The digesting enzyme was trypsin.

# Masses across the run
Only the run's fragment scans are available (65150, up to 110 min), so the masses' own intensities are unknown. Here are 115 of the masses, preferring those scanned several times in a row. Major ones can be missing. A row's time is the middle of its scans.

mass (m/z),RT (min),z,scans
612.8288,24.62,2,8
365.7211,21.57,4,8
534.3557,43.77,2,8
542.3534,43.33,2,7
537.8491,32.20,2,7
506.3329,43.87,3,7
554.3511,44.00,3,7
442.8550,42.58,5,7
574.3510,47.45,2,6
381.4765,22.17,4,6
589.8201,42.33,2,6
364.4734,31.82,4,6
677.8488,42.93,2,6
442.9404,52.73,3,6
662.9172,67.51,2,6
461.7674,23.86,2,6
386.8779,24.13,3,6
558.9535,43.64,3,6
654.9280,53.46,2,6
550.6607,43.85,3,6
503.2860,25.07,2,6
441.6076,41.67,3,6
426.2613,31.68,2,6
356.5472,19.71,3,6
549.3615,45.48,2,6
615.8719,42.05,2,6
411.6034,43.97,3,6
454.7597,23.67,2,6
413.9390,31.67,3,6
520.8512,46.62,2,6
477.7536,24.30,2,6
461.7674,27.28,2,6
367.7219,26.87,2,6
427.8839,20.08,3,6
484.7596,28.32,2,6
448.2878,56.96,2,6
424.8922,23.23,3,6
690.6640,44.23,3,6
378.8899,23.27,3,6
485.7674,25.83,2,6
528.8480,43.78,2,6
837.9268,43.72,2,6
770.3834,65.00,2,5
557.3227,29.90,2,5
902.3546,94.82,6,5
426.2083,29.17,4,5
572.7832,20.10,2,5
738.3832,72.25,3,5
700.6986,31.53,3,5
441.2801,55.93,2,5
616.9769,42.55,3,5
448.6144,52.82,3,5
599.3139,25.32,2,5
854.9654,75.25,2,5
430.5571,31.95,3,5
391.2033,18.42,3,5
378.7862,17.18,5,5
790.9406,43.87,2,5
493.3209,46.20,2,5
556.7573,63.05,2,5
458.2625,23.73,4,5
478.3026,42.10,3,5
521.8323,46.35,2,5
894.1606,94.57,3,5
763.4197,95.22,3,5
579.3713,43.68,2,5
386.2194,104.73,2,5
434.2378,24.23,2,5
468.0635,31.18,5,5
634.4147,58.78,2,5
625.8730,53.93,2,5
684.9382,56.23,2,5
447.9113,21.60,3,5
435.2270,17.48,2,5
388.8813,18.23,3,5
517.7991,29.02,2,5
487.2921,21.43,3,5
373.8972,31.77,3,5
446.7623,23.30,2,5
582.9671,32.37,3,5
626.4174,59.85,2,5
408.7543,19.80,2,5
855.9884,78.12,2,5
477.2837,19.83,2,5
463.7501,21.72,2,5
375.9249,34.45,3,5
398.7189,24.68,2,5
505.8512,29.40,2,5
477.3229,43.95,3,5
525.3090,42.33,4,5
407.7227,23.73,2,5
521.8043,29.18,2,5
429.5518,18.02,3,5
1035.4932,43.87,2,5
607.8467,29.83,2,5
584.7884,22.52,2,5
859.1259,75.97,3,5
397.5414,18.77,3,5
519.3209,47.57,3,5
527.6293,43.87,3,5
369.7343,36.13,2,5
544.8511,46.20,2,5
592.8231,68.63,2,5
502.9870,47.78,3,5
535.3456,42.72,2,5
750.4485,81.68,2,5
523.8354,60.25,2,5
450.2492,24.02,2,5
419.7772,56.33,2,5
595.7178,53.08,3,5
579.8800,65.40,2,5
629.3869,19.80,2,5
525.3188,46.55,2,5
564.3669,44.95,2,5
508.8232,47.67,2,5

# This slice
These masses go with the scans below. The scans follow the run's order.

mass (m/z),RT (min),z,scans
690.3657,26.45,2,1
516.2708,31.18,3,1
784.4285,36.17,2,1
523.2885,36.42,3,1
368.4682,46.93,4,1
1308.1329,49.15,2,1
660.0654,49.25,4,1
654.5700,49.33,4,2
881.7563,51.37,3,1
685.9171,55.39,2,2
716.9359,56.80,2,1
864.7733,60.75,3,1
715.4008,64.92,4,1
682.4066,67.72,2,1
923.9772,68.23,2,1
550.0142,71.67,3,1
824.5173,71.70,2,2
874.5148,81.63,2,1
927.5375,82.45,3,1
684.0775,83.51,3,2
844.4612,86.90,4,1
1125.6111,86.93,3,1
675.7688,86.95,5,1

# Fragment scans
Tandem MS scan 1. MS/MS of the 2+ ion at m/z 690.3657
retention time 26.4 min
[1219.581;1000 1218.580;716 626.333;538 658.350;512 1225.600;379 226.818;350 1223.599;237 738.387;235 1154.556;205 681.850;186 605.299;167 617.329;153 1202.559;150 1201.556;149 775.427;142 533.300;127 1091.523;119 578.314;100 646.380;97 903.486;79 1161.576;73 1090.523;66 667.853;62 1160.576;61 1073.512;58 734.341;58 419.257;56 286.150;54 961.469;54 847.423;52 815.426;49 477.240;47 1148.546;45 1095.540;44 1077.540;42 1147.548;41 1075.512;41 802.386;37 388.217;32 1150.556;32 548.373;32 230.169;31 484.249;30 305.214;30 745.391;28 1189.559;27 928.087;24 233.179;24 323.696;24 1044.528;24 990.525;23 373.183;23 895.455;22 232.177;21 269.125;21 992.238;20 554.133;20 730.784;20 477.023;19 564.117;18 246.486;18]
Explained peaks: 477.240 -> y4; 605.299 -> y5; 734.341 -> y6; 847.423 -> y7; 961.469 -> y8; 419.257 -> b1; 533.300 -> b2; 646.380 -> b3; 775.427 -> b4; 903.486 -> b5; 990.525 -> b6; 1077.540 -> b7; 617.329 -> b8++; 286.150 -> y2-NH3; 373.183 -> y3-NH3; 681.850 -> parent-NH3++; 305.214 -> intact tag
Suggested sequence: [+304.2071]-NNIEQSSRQ
Assignment confidence: firm, 99%

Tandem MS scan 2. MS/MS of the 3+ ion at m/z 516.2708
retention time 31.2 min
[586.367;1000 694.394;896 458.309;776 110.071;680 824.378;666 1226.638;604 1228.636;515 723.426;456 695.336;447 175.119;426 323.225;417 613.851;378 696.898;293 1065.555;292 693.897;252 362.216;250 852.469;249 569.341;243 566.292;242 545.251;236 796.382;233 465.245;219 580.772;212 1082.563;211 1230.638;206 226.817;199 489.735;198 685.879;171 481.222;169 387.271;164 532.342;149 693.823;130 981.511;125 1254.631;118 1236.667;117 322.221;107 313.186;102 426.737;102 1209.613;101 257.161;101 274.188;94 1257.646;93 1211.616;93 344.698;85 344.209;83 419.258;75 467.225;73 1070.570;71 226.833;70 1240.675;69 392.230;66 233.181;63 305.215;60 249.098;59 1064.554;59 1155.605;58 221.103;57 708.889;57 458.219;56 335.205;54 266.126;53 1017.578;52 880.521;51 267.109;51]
Explained peaks: 175.119 -> y1; 274.188 -> y2; 387.271 -> y3; 458.309 -> y4; 586.367 -> y5; 723.426 -> y6; 362.216 -> y6++; 852.469 -> y7; 426.737 -> y7++; 981.511 -> y8; 1082.563 -> y9; 465.245 -> b1; 566.292 -> b2; 695.336 -> b3; 824.378 -> b4; 481.222 -> b5++; 545.251 -> b6++; 580.772 -> b7++; 257.161 -> y2-NH3; 569.341 -> y5-NH3; 1064.554 -> y9-H2O; 796.382 -> a4; 249.098 -> internal EH-H2O; 266.126 -> internal HQ; 267.109 -> internal EH; 313.186 -> internal QAI; 110.071 -> immonium H; 305.215 -> intact tag
Suggested sequence: [+304.2071]-C[+57.0215]TEEHQAIVR
Assignment confidence: firm, 99%

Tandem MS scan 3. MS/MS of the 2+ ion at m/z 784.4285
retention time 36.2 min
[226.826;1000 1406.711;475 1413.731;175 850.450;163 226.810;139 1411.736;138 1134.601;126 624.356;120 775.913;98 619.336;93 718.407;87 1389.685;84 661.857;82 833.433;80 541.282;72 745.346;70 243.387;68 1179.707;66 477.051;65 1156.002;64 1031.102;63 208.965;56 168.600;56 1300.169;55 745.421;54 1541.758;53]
Explained peaks: 624.356 -> y5; 850.450 -> y7; 1134.601 -> y10; 619.336 -> b3; 718.407 -> b4; 541.282 -> b7++; 661.857 -> b9++; 833.433 -> y7-NH3; 775.913 -> parent-NH3++
Suggested sequence: [+304.2071]-EGQVPEHIQAR
Assignment confidence: firm, 99%

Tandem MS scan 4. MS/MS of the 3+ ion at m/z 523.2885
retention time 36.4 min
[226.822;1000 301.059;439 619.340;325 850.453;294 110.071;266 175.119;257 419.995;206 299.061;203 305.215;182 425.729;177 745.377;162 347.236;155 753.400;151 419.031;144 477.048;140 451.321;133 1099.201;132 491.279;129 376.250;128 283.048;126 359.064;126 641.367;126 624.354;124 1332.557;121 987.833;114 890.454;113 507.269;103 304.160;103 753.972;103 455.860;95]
The same neutral mass as scan 3, in a different charge state and at about the same time. Recurring here: scan 3's b3, y5 and y7.
Explained peaks: 175.119 -> y1; 624.354 -> y5; 753.400 -> y6; 850.453 -> y7; 425.729 -> y7++; 491.279 -> b2; 619.340 -> b3; 110.071 -> immonium H; 305.215 -> intact tag
Suggested sequence: [+304.2071]-EGQVPEHIQAR
Assignment confidence: firm, 99%

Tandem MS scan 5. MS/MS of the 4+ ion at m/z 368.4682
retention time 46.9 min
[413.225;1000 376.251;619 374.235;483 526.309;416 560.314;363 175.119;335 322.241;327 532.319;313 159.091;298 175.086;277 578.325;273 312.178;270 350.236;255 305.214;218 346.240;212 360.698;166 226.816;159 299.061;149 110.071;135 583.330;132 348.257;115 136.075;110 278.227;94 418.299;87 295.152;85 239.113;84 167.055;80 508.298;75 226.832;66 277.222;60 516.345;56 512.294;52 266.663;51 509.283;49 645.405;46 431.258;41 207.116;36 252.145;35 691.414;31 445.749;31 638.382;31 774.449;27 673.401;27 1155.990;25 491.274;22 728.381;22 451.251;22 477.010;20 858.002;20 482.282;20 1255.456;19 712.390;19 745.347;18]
Explained peaks: 175.119 -> y1; 312.178 -> y2; 413.225 -> y3; 207.116 -> y3++; 512.294 -> y4; 583.330 -> y5; 360.698 -> y6++; 445.749 -> y8++; 418.299 -> b1; 638.382 -> b3; 295.152 -> y2-NH3; 110.071 -> immonium H; 136.075 -> immonium Y; 305.214 -> intact tag
Suggested sequence: [+304.2071]-LYGIHAVTHR
Assignment confidence: firm, 99%

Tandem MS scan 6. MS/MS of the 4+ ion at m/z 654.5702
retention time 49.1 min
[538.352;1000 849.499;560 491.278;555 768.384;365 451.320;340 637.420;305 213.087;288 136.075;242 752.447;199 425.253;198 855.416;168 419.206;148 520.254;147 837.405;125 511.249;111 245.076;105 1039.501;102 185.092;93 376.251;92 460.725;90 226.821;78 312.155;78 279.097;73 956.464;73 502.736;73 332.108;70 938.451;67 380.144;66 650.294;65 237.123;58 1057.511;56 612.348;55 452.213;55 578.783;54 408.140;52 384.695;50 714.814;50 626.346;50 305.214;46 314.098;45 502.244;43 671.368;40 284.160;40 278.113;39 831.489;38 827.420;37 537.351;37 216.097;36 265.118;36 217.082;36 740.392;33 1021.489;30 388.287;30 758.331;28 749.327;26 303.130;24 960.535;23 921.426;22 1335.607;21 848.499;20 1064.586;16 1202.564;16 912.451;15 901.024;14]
Explained peaks: 451.320 -> y1; 538.352 -> y2; 637.420 -> y3; 752.447 -> y4; 849.499 -> y5; 425.253 -> y5++; 1064.586 -> y7; 376.251 -> b1; 491.278 -> b2; 768.384 -> b4; 855.416 -> b5; 956.464 -> b6; 1057.511 -> b7; 1335.607 -> b9; 831.489 -> y5-H2O; 960.535 -> y6-NH3; 837.405 -> b5-H2O; 938.451 -> b6-H2O; 1039.501 -> b7-H2O; 1202.564 -> b8-H2O; 626.346 -> a3; 740.392 -> a4; 827.420 -> a5; 185.092 -> internal PD-CO; 213.087 -> internal PD; 216.097 -> internal SQ; 217.082 -> internal ES; 237.123 -> internal TY-CO; 245.076 -> internal DE; 265.118 -> internal TY; 278.113 -> internal YN; 279.097 -> internal DY; 303.130 -> internal NST; 312.155 -> internal PDV; 314.098 -> internal DES-H2O; 332.108 -> internal DES; 380.144 -> internal TYD; 408.140 -> internal YDE; 136.075 -> immonium Y; 305.214 -> intact tag
Suggested sequence: [+304.2071]-ADYNSTTYDESSQPDVSK[+304.2071]
Assignment confidence: firm, 99%

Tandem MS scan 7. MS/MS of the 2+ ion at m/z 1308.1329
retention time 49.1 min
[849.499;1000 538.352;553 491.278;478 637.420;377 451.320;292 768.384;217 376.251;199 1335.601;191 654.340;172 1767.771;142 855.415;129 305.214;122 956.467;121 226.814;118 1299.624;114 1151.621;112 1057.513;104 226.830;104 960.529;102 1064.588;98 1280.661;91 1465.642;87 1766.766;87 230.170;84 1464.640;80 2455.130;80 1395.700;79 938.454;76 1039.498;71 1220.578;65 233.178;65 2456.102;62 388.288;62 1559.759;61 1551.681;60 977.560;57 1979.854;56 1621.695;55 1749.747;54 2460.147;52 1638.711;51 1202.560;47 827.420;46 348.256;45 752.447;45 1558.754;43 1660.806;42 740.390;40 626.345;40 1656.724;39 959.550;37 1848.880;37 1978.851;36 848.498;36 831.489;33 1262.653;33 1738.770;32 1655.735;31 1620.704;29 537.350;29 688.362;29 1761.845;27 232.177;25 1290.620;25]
The same neutral mass as scan 6, in a different charge state and at about the same time. Recurring here: that scan's b7, b9, y1, y2, y3, y4, y5 and y7.
Explained peaks: 451.320 -> y1; 538.352 -> y2; 637.420 -> y3; 752.447 -> y4; 849.499 -> y5; 977.560 -> y6; 1064.588 -> y7; 1151.621 -> y8; 1280.661 -> y9; 1395.700 -> y10; 1558.754 -> y11; 376.251 -> b1; 491.278 -> b2; 654.340 -> b3; 768.384 -> b4; 855.415 -> b5; 956.467 -> b6; 1057.513 -> b7; 1220.578 -> b8; 1335.601 -> b9; 1464.640 -> b10; 1551.681 -> b11; 1638.711 -> b12; 1766.766 -> b13; 1978.851 -> b15; 831.489 -> y5-H2O; 959.550 -> y6-H2O; 960.529 -> y6-NH3; 1262.653 -> y9-H2O; 938.454 -> b6-H2O; 1039.498 -> b7-H2O; 1202.560 -> b8-H2O; 1620.704 -> b12-H2O; 1621.695 -> b12-NH3; 1749.747 -> b13-NH3; 348.256 -> a1; 626.345 -> a3; 740.390 -> a4; 827.420 -> a5; 1738.770 -> a13; 1299.624 -> parent-NH3++; 305.214 -> intact tag; 1465.642 -> b10 iso1; 1559.759 -> y11 iso1; 1767.771 -> b13 iso1; 1979.854 -> b15 iso1
Suggested sequence: [+304.2071]-ADYNSTTYDESSQPDVSK[+304.2071]
Assignment confidence: firm, 99%

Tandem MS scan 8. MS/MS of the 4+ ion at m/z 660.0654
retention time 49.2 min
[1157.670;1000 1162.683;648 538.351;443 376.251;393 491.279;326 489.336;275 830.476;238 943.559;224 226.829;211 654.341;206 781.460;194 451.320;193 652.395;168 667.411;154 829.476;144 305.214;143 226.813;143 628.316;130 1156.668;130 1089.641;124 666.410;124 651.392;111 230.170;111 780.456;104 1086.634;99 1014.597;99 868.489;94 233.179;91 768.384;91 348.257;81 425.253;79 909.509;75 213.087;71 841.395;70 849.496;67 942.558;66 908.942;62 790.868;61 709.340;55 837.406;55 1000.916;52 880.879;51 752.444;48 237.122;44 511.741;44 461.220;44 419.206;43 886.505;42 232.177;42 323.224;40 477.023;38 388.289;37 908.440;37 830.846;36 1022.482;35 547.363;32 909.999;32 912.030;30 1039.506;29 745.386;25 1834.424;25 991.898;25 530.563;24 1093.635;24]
Relative to scan 6, the neutral mass is about 21.98 Da heavier. Shared peaks include scan 6's b1, b2, b4, y1, y2, y4, y5 and y5++.
Explained peaks: 451.320 -> y1; 538.351 -> y2; 752.444 -> y4; 849.496 -> y5; 425.253 -> y5++; 709.340 -> y10++; 790.868 -> y11++; 841.395 -> y12++; 376.251 -> b1; 491.279 -> b2; 654.341 -> b3; 768.384 -> b4; 837.406 -> b5-H2O; 1039.506 -> b7-H2O; 348.257 -> a1; 305.214 -> intact tag
Suggested sequence: [+304.2071]-ADYNSTTYDESSQPDVSK[+304.2071] + a sodium ion in place of a proton (+21.982 Da) (site open)
Assignment confidence: good, 90%

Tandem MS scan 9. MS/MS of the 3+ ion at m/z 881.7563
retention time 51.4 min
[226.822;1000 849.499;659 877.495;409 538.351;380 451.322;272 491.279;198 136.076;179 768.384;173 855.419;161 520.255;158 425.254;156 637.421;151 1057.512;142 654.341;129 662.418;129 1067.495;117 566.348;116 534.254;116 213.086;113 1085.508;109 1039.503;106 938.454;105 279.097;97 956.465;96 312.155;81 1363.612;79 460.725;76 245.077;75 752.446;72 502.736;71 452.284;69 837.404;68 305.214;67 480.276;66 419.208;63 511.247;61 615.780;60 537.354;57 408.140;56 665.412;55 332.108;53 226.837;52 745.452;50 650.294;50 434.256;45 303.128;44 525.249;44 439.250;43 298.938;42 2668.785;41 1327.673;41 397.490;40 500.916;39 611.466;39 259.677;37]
Explained peaks: 451.322 -> y1; 538.351 -> y2; 637.421 -> y3; 752.446 -> y4; 849.499 -> y5; 425.254 -> y5++; 491.279 -> b2; 654.341 -> b3; 768.384 -> b4; 855.419 -> b5; 956.465 -> b6; 1057.512 -> b7; 480.276 -> y6-H2O++; 837.404 -> b5-H2O; 1039.503 -> b7-H2O; 213.086 -> internal PD; 245.077 -> internal DE; 279.097 -> internal DY; 303.128 -> internal NST; 312.155 -> internal PDV; 332.108 -> internal DES; 408.140 -> internal YDE; 136.076 -> immonium Y; 305.214 -> intact tag
Suggested sequence: [+304.2071]-ADYNSTTYDESS[+27.9949]QPDVSK[+304.2071]
Assignment confidence: speculative, 30%
Not ruled out: [+304.2071]-ADYNSTTYDES[+27.9949]SQPDVSK[+304.2071] (speculative, 30%); [+304.2071]-ADYNSTT[+27.9949]YDESSQPDVSK[+304.2071] (speculative, 25%); something else (speculative, 15%)

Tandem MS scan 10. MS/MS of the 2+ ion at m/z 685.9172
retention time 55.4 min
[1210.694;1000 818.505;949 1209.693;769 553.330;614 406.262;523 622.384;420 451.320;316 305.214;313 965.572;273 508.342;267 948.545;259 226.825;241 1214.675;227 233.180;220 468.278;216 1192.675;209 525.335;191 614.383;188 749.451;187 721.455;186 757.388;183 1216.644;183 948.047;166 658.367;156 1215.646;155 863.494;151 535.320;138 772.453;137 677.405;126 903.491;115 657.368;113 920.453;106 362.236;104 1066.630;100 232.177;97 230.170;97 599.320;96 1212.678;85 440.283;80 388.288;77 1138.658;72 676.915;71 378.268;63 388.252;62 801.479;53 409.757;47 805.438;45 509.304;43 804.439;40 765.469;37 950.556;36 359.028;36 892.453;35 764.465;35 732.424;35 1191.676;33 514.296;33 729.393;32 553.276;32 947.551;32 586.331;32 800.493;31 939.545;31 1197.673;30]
Explained peaks: 451.320 -> y1; 508.342 -> y2; 622.384 -> y3; 721.455 -> y4; 818.505 -> y5; 409.757 -> y5++; 965.572 -> y6; 406.262 -> b1; 553.330 -> b2; 749.451 -> b4; 863.494 -> b5; 801.479 -> y5-NH3; 948.545 -> y6-NH3; 535.320 -> b2-H2O; 903.491 -> b6-NH3; 378.268 -> a1; 525.335 -> a2; 676.915 -> parent-H2O++; 677.405 -> parent-NH3++; 305.214 -> intact tag
Suggested sequence: [+304.2071]-TFPVNGK[+304.2071]
Assignment confidence: firm, 99%

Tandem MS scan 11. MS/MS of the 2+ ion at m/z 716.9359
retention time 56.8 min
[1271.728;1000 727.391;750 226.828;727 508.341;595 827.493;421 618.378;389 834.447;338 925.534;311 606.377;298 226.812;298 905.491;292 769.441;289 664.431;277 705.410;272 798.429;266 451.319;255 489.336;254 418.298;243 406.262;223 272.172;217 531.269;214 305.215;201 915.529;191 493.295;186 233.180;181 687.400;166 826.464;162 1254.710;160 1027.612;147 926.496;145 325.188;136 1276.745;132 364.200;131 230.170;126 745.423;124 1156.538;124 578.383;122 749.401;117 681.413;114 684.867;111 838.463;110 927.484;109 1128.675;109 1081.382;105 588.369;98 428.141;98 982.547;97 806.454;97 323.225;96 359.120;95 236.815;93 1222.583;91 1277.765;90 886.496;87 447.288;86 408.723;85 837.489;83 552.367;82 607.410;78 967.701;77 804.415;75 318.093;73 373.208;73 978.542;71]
Explained peaks: 451.319 -> y1; 508.341 -> y2; 607.410 -> y3; 664.431 -> y4; 827.493 -> y5; 1027.612 -> y7; 406.262 -> b1; 493.295 -> b2; 606.377 -> b3; 769.441 -> b4; 826.464 -> b5; 925.534 -> b6; 982.547 -> b7; 588.369 -> b3-H2O; 578.383 -> a3; 305.215 -> intact tag
Suggested sequence: [+304.2071]-TSIYGVGK[+304.2071]
Assignment confidence: firm, 99%

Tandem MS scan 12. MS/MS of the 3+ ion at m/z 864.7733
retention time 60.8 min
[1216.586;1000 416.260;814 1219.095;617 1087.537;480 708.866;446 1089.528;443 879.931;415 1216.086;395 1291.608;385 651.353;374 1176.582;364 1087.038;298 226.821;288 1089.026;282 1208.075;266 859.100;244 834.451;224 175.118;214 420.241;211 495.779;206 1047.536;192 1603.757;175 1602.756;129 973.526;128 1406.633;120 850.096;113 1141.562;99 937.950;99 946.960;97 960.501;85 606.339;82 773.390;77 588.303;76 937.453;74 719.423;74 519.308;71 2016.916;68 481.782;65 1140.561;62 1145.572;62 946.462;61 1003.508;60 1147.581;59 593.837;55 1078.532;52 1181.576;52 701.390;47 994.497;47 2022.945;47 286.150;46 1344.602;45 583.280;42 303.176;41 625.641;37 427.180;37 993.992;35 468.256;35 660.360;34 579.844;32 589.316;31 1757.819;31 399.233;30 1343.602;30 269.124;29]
Explained peaks: 175.118 -> y1; 303.176 -> y2; 416.260 -> y3; 588.303 -> y5; 701.390 -> y6; 960.501 -> y9; 1047.536 -> y10; 1176.582 -> y11; 1291.608 -> y12; 1406.633 -> y13; 1602.756 -> y15; 879.931 -> y16++; 937.453 -> y17++; 993.992 -> y18++; 1087.038 -> y20++; 420.241 -> b1; 519.308 -> b2; 606.339 -> b3; 719.423 -> b4; 834.451 -> b5; 495.779 -> b6++; 593.837 -> b8++; 651.353 -> b9++; 708.866 -> b10++; 773.390 -> b11++; 946.462 -> b15++; 1089.026 -> b18++; 1145.572 -> b19++; 286.150 -> y2-NH3; 399.233 -> y3-NH3; 1078.532 -> y20-NH3++; 973.526 -> b6-NH3; 937.950 -> b15-NH3++; 994.497 -> b16-NH3++; 859.100 -> parent-NH3+++; 427.180 -> internal PVDD; 468.256 -> internal DRPV; 946.960 -> b15++ iso1; 1087.537 -> y20++ iso1; 1089.528 -> b18++ iso1; 1603.757 -> y15 iso1
Suggested sequence: [+304.2071]-DVSLDRPVDDESGTTLGDLQR
Assignment confidence: firm, 99%

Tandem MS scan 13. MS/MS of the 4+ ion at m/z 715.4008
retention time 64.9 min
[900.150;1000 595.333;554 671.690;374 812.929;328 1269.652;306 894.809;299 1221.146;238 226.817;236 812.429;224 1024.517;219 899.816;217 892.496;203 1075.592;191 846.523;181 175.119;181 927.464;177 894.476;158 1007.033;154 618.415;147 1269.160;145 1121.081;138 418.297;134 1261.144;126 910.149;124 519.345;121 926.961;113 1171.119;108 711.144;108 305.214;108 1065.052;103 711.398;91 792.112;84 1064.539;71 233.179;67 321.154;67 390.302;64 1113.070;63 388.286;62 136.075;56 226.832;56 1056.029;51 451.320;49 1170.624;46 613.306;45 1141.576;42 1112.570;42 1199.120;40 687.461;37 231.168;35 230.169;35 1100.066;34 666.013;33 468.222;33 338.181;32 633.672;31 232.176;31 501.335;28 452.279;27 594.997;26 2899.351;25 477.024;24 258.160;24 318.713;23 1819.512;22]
Explained peaks: 175.119 -> y1; 338.181 -> y2; 613.306 -> y5; 927.464 -> y8; 1024.517 -> y9; 892.496 -> y13++; 595.333 -> y13+++; 633.672 -> y14+++; 1007.033 -> y15++; 671.690 -> y15+++; 1064.539 -> y16++; 1121.081 -> y17++; 1170.624 -> y18++; 1221.146 -> y19++; 418.297 -> b1; 519.345 -> b2; 618.415 -> b3; 846.523 -> b5; 1075.592 -> b7; 792.112 -> b17+++; 321.154 -> y2-NH3; 468.222 -> y3-NH3; 1056.029 -> y16-NH3++; 1112.570 -> y17-NH3++; 501.335 -> b2-H2O; 390.302 -> a1; 711.144 -> parent-NH3++++; 136.075 -> immonium Y; 305.214 -> intact tag; 711.398 -> parent-NH3++++ iso1; 1113.070 -> y17-NH3++ iso1; 1171.119 -> y18++ iso1
Suggested sequence: [+304.2071]-ITVLDNDGNRK[+304.2071]PISNGAFYR
Assignment confidence: firm, 99%

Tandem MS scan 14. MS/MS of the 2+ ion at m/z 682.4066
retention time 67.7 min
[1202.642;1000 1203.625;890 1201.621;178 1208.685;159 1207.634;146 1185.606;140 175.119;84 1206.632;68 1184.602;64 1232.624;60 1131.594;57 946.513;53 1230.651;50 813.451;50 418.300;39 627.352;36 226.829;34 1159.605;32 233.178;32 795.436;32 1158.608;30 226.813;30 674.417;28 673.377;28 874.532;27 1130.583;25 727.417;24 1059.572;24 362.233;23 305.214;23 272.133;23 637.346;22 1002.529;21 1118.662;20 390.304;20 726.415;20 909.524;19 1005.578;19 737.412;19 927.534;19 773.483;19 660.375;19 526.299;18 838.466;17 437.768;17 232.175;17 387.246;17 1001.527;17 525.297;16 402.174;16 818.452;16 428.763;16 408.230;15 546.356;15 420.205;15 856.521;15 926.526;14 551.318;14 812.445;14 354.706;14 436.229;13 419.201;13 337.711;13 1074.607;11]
Explained peaks: 175.119 -> y1; 818.452 -> y7; 946.513 -> y8; 418.300 -> b1; 546.356 -> b2; 674.417 -> b3; 773.483 -> b4; 874.532 -> b5; 1005.578 -> b6; 1118.662 -> b7; 673.377 -> y6-NH3; 856.521 -> b5-H2O; 390.304 -> a1; 305.214 -> intact tag
Suggested sequence: [+304.2071]-LQQVTMLAR
Assignment confidence: good, 90%

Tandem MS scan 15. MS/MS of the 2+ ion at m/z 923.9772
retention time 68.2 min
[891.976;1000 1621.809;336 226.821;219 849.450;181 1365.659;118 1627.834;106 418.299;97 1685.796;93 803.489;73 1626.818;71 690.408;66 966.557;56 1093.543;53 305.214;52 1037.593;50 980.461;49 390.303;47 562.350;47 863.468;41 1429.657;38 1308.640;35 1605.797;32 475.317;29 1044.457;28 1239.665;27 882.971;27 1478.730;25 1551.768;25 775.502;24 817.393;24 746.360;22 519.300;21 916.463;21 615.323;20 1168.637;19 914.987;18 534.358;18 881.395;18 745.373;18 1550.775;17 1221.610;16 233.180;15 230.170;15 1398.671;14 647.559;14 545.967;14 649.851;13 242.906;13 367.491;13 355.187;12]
Explained peaks: 881.395 -> y8; 1044.457 -> y9; 1429.657 -> y13; 418.299 -> b1; 475.317 -> b2; 562.350 -> b3; 690.408 -> b4; 803.489 -> b5; 966.557 -> b6; 1037.593 -> b7; 1168.637 -> b8; 1239.665 -> b9; 615.323 -> y6-CH4SO; 746.360 -> y7-CH4SO; 817.393 -> y8-CH4SO; 980.461 -> y9-CH4SO; 1093.543 -> y10-CH4SO; 1308.640 -> y12-CH4SO; 1365.659 -> y13-CH4SO; 390.303 -> a1; 534.358 -> a3; 775.502 -> a5; 891.976 -> parent-CH4SO++; 305.214 -> intact tag
Suggested sequence: [+304.2071]-LGSQIYAMAGM[+15.9949]QTR
Assignment confidence: firm, 98%

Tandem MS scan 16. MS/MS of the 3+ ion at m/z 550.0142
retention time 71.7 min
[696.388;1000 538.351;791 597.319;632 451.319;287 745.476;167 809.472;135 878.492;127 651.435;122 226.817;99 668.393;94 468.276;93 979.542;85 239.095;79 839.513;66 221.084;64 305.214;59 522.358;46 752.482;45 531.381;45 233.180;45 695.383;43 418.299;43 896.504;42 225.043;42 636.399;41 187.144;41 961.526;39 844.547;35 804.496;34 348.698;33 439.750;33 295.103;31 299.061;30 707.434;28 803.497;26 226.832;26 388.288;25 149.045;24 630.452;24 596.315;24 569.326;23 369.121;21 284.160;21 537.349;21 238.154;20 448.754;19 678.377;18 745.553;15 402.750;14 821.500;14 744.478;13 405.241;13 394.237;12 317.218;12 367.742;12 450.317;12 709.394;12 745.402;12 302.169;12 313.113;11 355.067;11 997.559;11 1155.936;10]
Explained peaks: 451.319 -> y1; 522.358 -> y2; 636.399 -> y3; 707.434 -> y4; 804.496 -> y5; 402.750 -> y5++; 418.299 -> b1; 531.381 -> b2; 630.452 -> b3; 745.476 -> b4; 844.547 -> b5; 394.237 -> y5-NH3++; 305.214 -> intact tag
Suggested sequence: [+304.2071]-ILVDVPANAK[+304.2071]
Assignment confidence: firm, 99%

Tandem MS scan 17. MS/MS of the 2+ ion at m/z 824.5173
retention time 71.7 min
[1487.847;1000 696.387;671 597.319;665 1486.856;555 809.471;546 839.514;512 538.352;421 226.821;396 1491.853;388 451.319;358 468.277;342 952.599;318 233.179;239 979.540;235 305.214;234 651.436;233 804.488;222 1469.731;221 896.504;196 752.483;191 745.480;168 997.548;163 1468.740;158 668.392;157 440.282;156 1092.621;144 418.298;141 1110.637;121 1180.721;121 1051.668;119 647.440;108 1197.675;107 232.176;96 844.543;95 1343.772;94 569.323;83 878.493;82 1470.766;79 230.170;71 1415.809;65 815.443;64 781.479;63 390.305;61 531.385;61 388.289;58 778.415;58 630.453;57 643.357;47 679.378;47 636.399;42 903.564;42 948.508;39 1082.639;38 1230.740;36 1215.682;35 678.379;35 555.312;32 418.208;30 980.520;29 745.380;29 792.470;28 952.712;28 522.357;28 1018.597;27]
The same neutral mass as scan 16, at another charge and at about the same time. Recurring here: that scan's b2, b3, b4, b5, y1, y2, y3 and y5.
Explained peaks: 451.319 -> y1; 522.357 -> y2; 636.399 -> y3; 804.488 -> y5; 903.564 -> y6; 1018.597 -> y7; 1230.740 -> y9; 418.298 -> b1; 531.385 -> b2; 630.453 -> b3; 745.480 -> b4; 844.543 -> b5; 390.305 -> a1; 305.214 -> intact tag
Suggested sequence: [+304.2071]-ILVDVPANAK[+304.2071]
Assignment confidence: good, 90%

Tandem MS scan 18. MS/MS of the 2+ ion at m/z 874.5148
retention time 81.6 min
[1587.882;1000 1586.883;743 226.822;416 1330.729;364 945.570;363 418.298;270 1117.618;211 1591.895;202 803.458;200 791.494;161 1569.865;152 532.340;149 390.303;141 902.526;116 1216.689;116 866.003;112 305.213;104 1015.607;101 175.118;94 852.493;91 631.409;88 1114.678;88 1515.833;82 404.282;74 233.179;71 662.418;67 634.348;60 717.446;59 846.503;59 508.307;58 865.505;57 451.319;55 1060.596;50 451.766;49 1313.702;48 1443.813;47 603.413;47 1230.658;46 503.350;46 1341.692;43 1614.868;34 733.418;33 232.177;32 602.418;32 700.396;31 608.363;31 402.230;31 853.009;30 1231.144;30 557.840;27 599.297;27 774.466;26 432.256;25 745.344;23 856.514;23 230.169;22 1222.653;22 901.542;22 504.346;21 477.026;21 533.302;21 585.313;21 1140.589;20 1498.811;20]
Explained peaks: 175.118 -> y1; 432.256 -> y4; 533.302 -> y5; 634.348 -> y6; 733.418 -> y7; 846.503 -> y8; 945.570 -> y9; 1060.596 -> y10; 1117.618 -> y11; 1216.689 -> y12; 1330.729 -> y13; 418.298 -> b1; 532.340 -> b2; 631.409 -> b3; 803.458 -> b5; 902.526 -> b6; 1015.607 -> b7; 1114.678 -> b8; 1313.702 -> y13-NH3; 390.303 -> a1; 504.346 -> a2; 603.413 -> a3; 865.505 -> parent-H2O++; 866.003 -> parent-NH3++; 305.213 -> intact tag
Suggested sequence: [+304.2071]-INVGDVLVTTASVR
Assignment confidence: firm, 99%

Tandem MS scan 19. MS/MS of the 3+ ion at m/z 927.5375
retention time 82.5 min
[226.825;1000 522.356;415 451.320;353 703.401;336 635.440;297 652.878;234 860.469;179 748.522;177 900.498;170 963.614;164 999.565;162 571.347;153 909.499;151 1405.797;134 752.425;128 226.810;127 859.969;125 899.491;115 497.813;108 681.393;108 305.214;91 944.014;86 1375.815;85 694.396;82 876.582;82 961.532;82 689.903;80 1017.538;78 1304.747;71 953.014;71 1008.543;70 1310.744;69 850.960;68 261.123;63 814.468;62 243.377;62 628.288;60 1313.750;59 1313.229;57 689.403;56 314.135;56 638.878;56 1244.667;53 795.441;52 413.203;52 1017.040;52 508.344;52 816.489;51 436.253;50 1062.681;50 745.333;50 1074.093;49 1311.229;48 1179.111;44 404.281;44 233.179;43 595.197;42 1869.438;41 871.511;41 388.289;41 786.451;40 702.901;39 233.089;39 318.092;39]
Explained peaks: 451.320 -> y1; 522.356 -> y2; 635.440 -> y3; 748.522 -> y4; 876.582 -> y5; 963.614 -> y6; 1062.681 -> y7; 1375.815 -> y10; 497.813 -> b4++; 571.347 -> b5++; 1304.747 -> b6; 652.878 -> b6++; 1405.797 -> b7; 703.401 -> b7++; 795.441 -> b9++; 859.969 -> b10++; 909.499 -> b11++; 953.014 -> b12++; 1017.040 -> b13++; 694.396 -> b7-H2O++; 850.960 -> b10-H2O++; 900.498 -> b11-H2O++; 944.014 -> b12-H2O++; 314.135 -> internal PSE; 413.203 -> internal PSEV; 305.214 -> intact tag; 860.469 -> b10++ iso1; 1017.538 -> b13++ iso1
Suggested sequence: [+304.2071]-K[+304.2071]AGEFYTPSEVSQLLAK[+304.2071]
Assignment confidence: firm, 99%

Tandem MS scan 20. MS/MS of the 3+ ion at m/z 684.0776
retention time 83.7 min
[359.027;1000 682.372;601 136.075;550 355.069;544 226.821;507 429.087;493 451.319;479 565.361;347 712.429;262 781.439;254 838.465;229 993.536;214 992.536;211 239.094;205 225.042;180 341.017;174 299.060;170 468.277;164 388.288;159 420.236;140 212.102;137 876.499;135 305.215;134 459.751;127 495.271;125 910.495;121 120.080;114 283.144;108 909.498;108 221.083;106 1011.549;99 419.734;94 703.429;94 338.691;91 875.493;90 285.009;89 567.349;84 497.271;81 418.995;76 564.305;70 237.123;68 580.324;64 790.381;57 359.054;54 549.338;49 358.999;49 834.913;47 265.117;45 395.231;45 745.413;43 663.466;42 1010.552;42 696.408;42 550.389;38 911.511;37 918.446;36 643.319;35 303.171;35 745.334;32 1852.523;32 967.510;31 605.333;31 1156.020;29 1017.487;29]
Explained peaks: 451.319 -> y1; 550.389 -> y2; 663.466 -> y3; 468.277 -> b1; 605.333 -> b2; 303.171 -> b2++; 338.691 -> b3++; 395.231 -> b4++; 459.751 -> b5++; 495.271 -> b6++; 580.324 -> b8++; 136.075 -> immonium Y; 305.215 -> intact tag
Suggested sequence: [+304.2071]-YHALEALGVELVK[+304.2071]
Assignment confidence: firm, 99%
Another precursor seems to contribute: [+304.2071]-YVDVGATYYFNK[+304.2071], 3+, precursor 683.37. Ions: 565.361 -> y2; 567.349 -> b2; 682.372 -> b3; 712.429 -> y3; 781.439 -> b4; 838.465 -> b5; 875.493 -> y4; 909.498 -> b6; 1010.552 -> b7

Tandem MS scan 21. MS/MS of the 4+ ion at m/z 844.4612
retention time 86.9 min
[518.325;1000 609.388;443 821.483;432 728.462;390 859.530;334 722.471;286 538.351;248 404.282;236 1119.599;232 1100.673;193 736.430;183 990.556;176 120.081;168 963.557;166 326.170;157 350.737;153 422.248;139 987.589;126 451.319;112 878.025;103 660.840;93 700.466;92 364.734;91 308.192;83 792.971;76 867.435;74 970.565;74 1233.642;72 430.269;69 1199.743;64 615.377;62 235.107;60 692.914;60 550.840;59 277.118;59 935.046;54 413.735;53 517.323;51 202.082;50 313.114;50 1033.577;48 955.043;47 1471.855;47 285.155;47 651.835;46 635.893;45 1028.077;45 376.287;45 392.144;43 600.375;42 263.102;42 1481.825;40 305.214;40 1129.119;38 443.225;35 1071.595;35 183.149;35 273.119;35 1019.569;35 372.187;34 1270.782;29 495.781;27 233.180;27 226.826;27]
Explained peaks: 451.319 -> y1; 538.351 -> y2; 609.388 -> y3; 722.471 -> y4; 859.530 -> y5; 430.269 -> y5++; 987.589 -> y6; 1100.673 -> y7; 550.840 -> y7++; 1199.743 -> y8; 600.375 -> y8++; 1270.782 -> y9; 635.893 -> y9++; 692.914 -> y10++; 1471.855 -> y11; 736.430 -> y11++; 792.971 -> y12++; 821.483 -> y13++; 878.025 -> y14++; 935.046 -> y15++; 963.557 -> y16++; 1028.077 -> y17++; 1071.595 -> y18++; 404.282 -> b1; 518.325 -> b2; 615.377 -> b3; 728.462 -> b4; 990.556 -> b6; 1119.599 -> b7; 1233.642 -> b8; 970.565 -> y6-NH3; 955.043 -> y16-NH3++; 1019.569 -> y17-NH3++; 376.287 -> a1; 700.466 -> a4; 202.082 -> internal NS; 235.107 -> internal DF-CO; 263.102 -> internal DF; 273.119 -> internal SNA; 277.118 -> internal FE; 285.155 -> internal GNL; 326.170 -> internal PID; 372.187 -> internal GLSN; 392.144 -> internal DFE; 120.081 -> immonium F; 305.214 -> intact tag
Suggested sequence: [+304.2071]-VNPIDFENSEGNLGLSNAVLQHLASK[+304.2071]
Assignment confidence: firm, 99%

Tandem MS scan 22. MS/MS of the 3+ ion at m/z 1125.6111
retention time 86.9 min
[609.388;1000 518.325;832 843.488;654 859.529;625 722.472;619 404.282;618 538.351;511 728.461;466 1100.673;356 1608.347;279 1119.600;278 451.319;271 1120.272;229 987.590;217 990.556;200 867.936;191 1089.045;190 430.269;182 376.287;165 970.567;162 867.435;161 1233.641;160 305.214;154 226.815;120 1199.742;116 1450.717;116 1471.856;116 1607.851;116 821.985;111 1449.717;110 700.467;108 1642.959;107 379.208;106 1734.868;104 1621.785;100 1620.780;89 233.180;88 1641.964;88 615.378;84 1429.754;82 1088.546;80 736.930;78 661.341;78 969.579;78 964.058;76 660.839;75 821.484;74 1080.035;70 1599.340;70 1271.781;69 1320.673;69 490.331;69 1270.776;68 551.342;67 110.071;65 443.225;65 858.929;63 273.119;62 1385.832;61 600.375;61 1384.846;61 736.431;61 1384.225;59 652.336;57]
The same neutral mass as scan 21, at another charge and at about the same time. Shared peaks include scan 21's y6, y7, y8, y8++, y9, y11, y11++ and y13++.
Explained peaks: 451.319 -> y1; 538.351 -> y2; 609.388 -> y3; 722.472 -> y4; 859.529 -> y5; 430.269 -> y5++; 987.590 -> y6; 1100.673 -> y7; 1199.742 -> y8; 600.375 -> y8++; 1270.776 -> y9; 1471.856 -> y11; 736.431 -> y11++; 1641.964 -> y13; 821.484 -> y13++; 404.282 -> b1; 518.325 -> b2; 615.378 -> b3; 728.461 -> b4; 843.488 -> b5; 990.556 -> b6; 1119.600 -> b7; 1233.641 -> b8; 1320.673 -> b9; 1449.717 -> b10; 1620.780 -> b12; 969.579 -> y6-H2O; 970.567 -> y6-NH3; 376.287 -> a1; 490.331 -> a2; 700.467 -> a4; 273.119 -> internal SNA; 379.208 -> internal LQH; 110.071 -> immonium H; 305.214 -> intact tag; 736.930 -> y11++ iso1; 821.985 -> y13++ iso1; 1271.781 -> y9 iso1; 1450.717 -> b10 iso1; 1621.785 -> b12 iso1; 1642.959 -> y13 iso1
Suggested sequence: [+304.2071]-VNPIDFENSEGNLGLSNAVLQHLASK[+304.2071]
Assignment confidence: firm, 99%

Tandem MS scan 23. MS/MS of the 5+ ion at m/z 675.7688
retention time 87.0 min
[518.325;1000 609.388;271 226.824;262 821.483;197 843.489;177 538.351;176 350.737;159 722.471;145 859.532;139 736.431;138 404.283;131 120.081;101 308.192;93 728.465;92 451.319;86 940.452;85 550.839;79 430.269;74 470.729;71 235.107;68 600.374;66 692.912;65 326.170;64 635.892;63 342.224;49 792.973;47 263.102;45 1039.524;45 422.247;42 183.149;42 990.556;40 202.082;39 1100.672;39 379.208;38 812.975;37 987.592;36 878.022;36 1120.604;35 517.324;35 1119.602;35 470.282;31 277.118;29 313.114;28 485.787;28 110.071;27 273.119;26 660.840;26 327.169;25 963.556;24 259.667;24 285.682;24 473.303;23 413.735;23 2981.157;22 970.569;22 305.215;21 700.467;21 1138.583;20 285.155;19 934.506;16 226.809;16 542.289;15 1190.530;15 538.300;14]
Same neutral mass as scan 22, at another charge and at about the same time. Recurring here: that scan's y4, y5, y5++, y6, y7, y8++, y11++ and y13++.
Explained peaks: 451.319 -> y1; 538.351 -> y2; 609.388 -> y3; 722.471 -> y4; 859.532 -> y5; 430.269 -> y5++; 987.592 -> y6; 1100.672 -> y7; 550.839 -> y7++; 600.374 -> y8++; 635.892 -> y9++; 692.912 -> y10++; 736.431 -> y11++; 792.973 -> y12++; 821.483 -> y13++; 878.022 -> y14++; 963.556 -> y16++; 404.283 -> b1; 518.325 -> b2; 728.465 -> b4; 843.489 -> b5; 990.556 -> b6; 1119.602 -> b7; 970.569 -> y6-NH3; 485.787 -> y6-NH3++; 812.975 -> y13-NH3++; 700.467 -> a4; 202.082 -> internal NS; 235.107 -> internal DF-CO; 263.102 -> internal DF; 273.119 -> internal SNA; 277.118 -> internal FE; 285.155 -> internal GNL; 326.170 -> internal PID; 379.208 -> internal LQH; 110.071 -> immonium H; 120.081 -> immonium F; 305.215 -> intact tag; 1120.604 -> b7 iso1
Suggested sequence: [+304.2071]-VNPIDFENSEGNLGLSNAVLQHLASK[+304.2071]
Assignment confidence: firm, 99%

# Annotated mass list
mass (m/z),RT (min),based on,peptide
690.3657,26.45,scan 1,[+304.2071]-NNIEQSSRQ
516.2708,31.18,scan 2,[+304.2071]-C[+57.0215]TEEHQAIVR
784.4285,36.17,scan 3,[+304.2071]-EGQVPEHIQAR
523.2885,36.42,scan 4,[+304.2071]-EGQVPEHIQAR
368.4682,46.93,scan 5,[+304.2071]-LYGIHAVTHR
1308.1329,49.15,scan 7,[+304.2071]-ADYNSTTYDESSQPDVSK[+304.2071]
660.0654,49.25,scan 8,[+304.2071]-ADYNSTTYDESSQPDVSK[+304.2071] with a sodium ion in place of a proton (+21.982 Da); the site is not settled
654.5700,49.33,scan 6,[+304.2071]-ADYNSTTYDESSQPDVSK[+304.2071]
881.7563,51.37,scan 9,[+304.2071]-ADYNSTTYDESS[+27.9949]QPDVSK[+304.2071] (site uncertain)
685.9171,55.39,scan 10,[+304.2071]-TFPVNGK[+304.2071]
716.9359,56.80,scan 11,[+304.2071]-TSIYGVGK[+304.2071]
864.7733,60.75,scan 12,[+304.2071]-DVSLDRPVDDESGTTLGDLQR
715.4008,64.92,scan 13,[+304.2071]-ITVLDNDGNRK[+304.2071]PISNGAFYR
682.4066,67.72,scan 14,[+304.2071]-LQQVTMLAR
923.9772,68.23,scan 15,[+304.2071]-LGSQIYAMAGM[+15.9949]QTR
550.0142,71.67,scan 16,[+304.2071]-ILVDVPANAK[+304.2071]
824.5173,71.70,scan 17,[+304.2071]-ILVDVPANAK[+304.2071]
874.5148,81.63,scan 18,[+304.2071]-INVGDVLVTTASVR
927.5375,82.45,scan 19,[+304.2071]-K[+304.2071]AGEFYTPSEVSQLLAK[+304.2071]
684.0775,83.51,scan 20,[+304.2071]-YHALEALGVELVK[+304.2071]
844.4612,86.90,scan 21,[+304.2071]-VNPIDFENSEGNLGLSNAVLQHLASK[+304.2071]
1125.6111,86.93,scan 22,[+304.2071]-VNPIDFENSEGNLGLSNAVLQHLASK[+304.2071]
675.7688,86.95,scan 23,[+304.2071]-VNPIDFENSEGNLGLSNAVLQHLASK[+304.2071]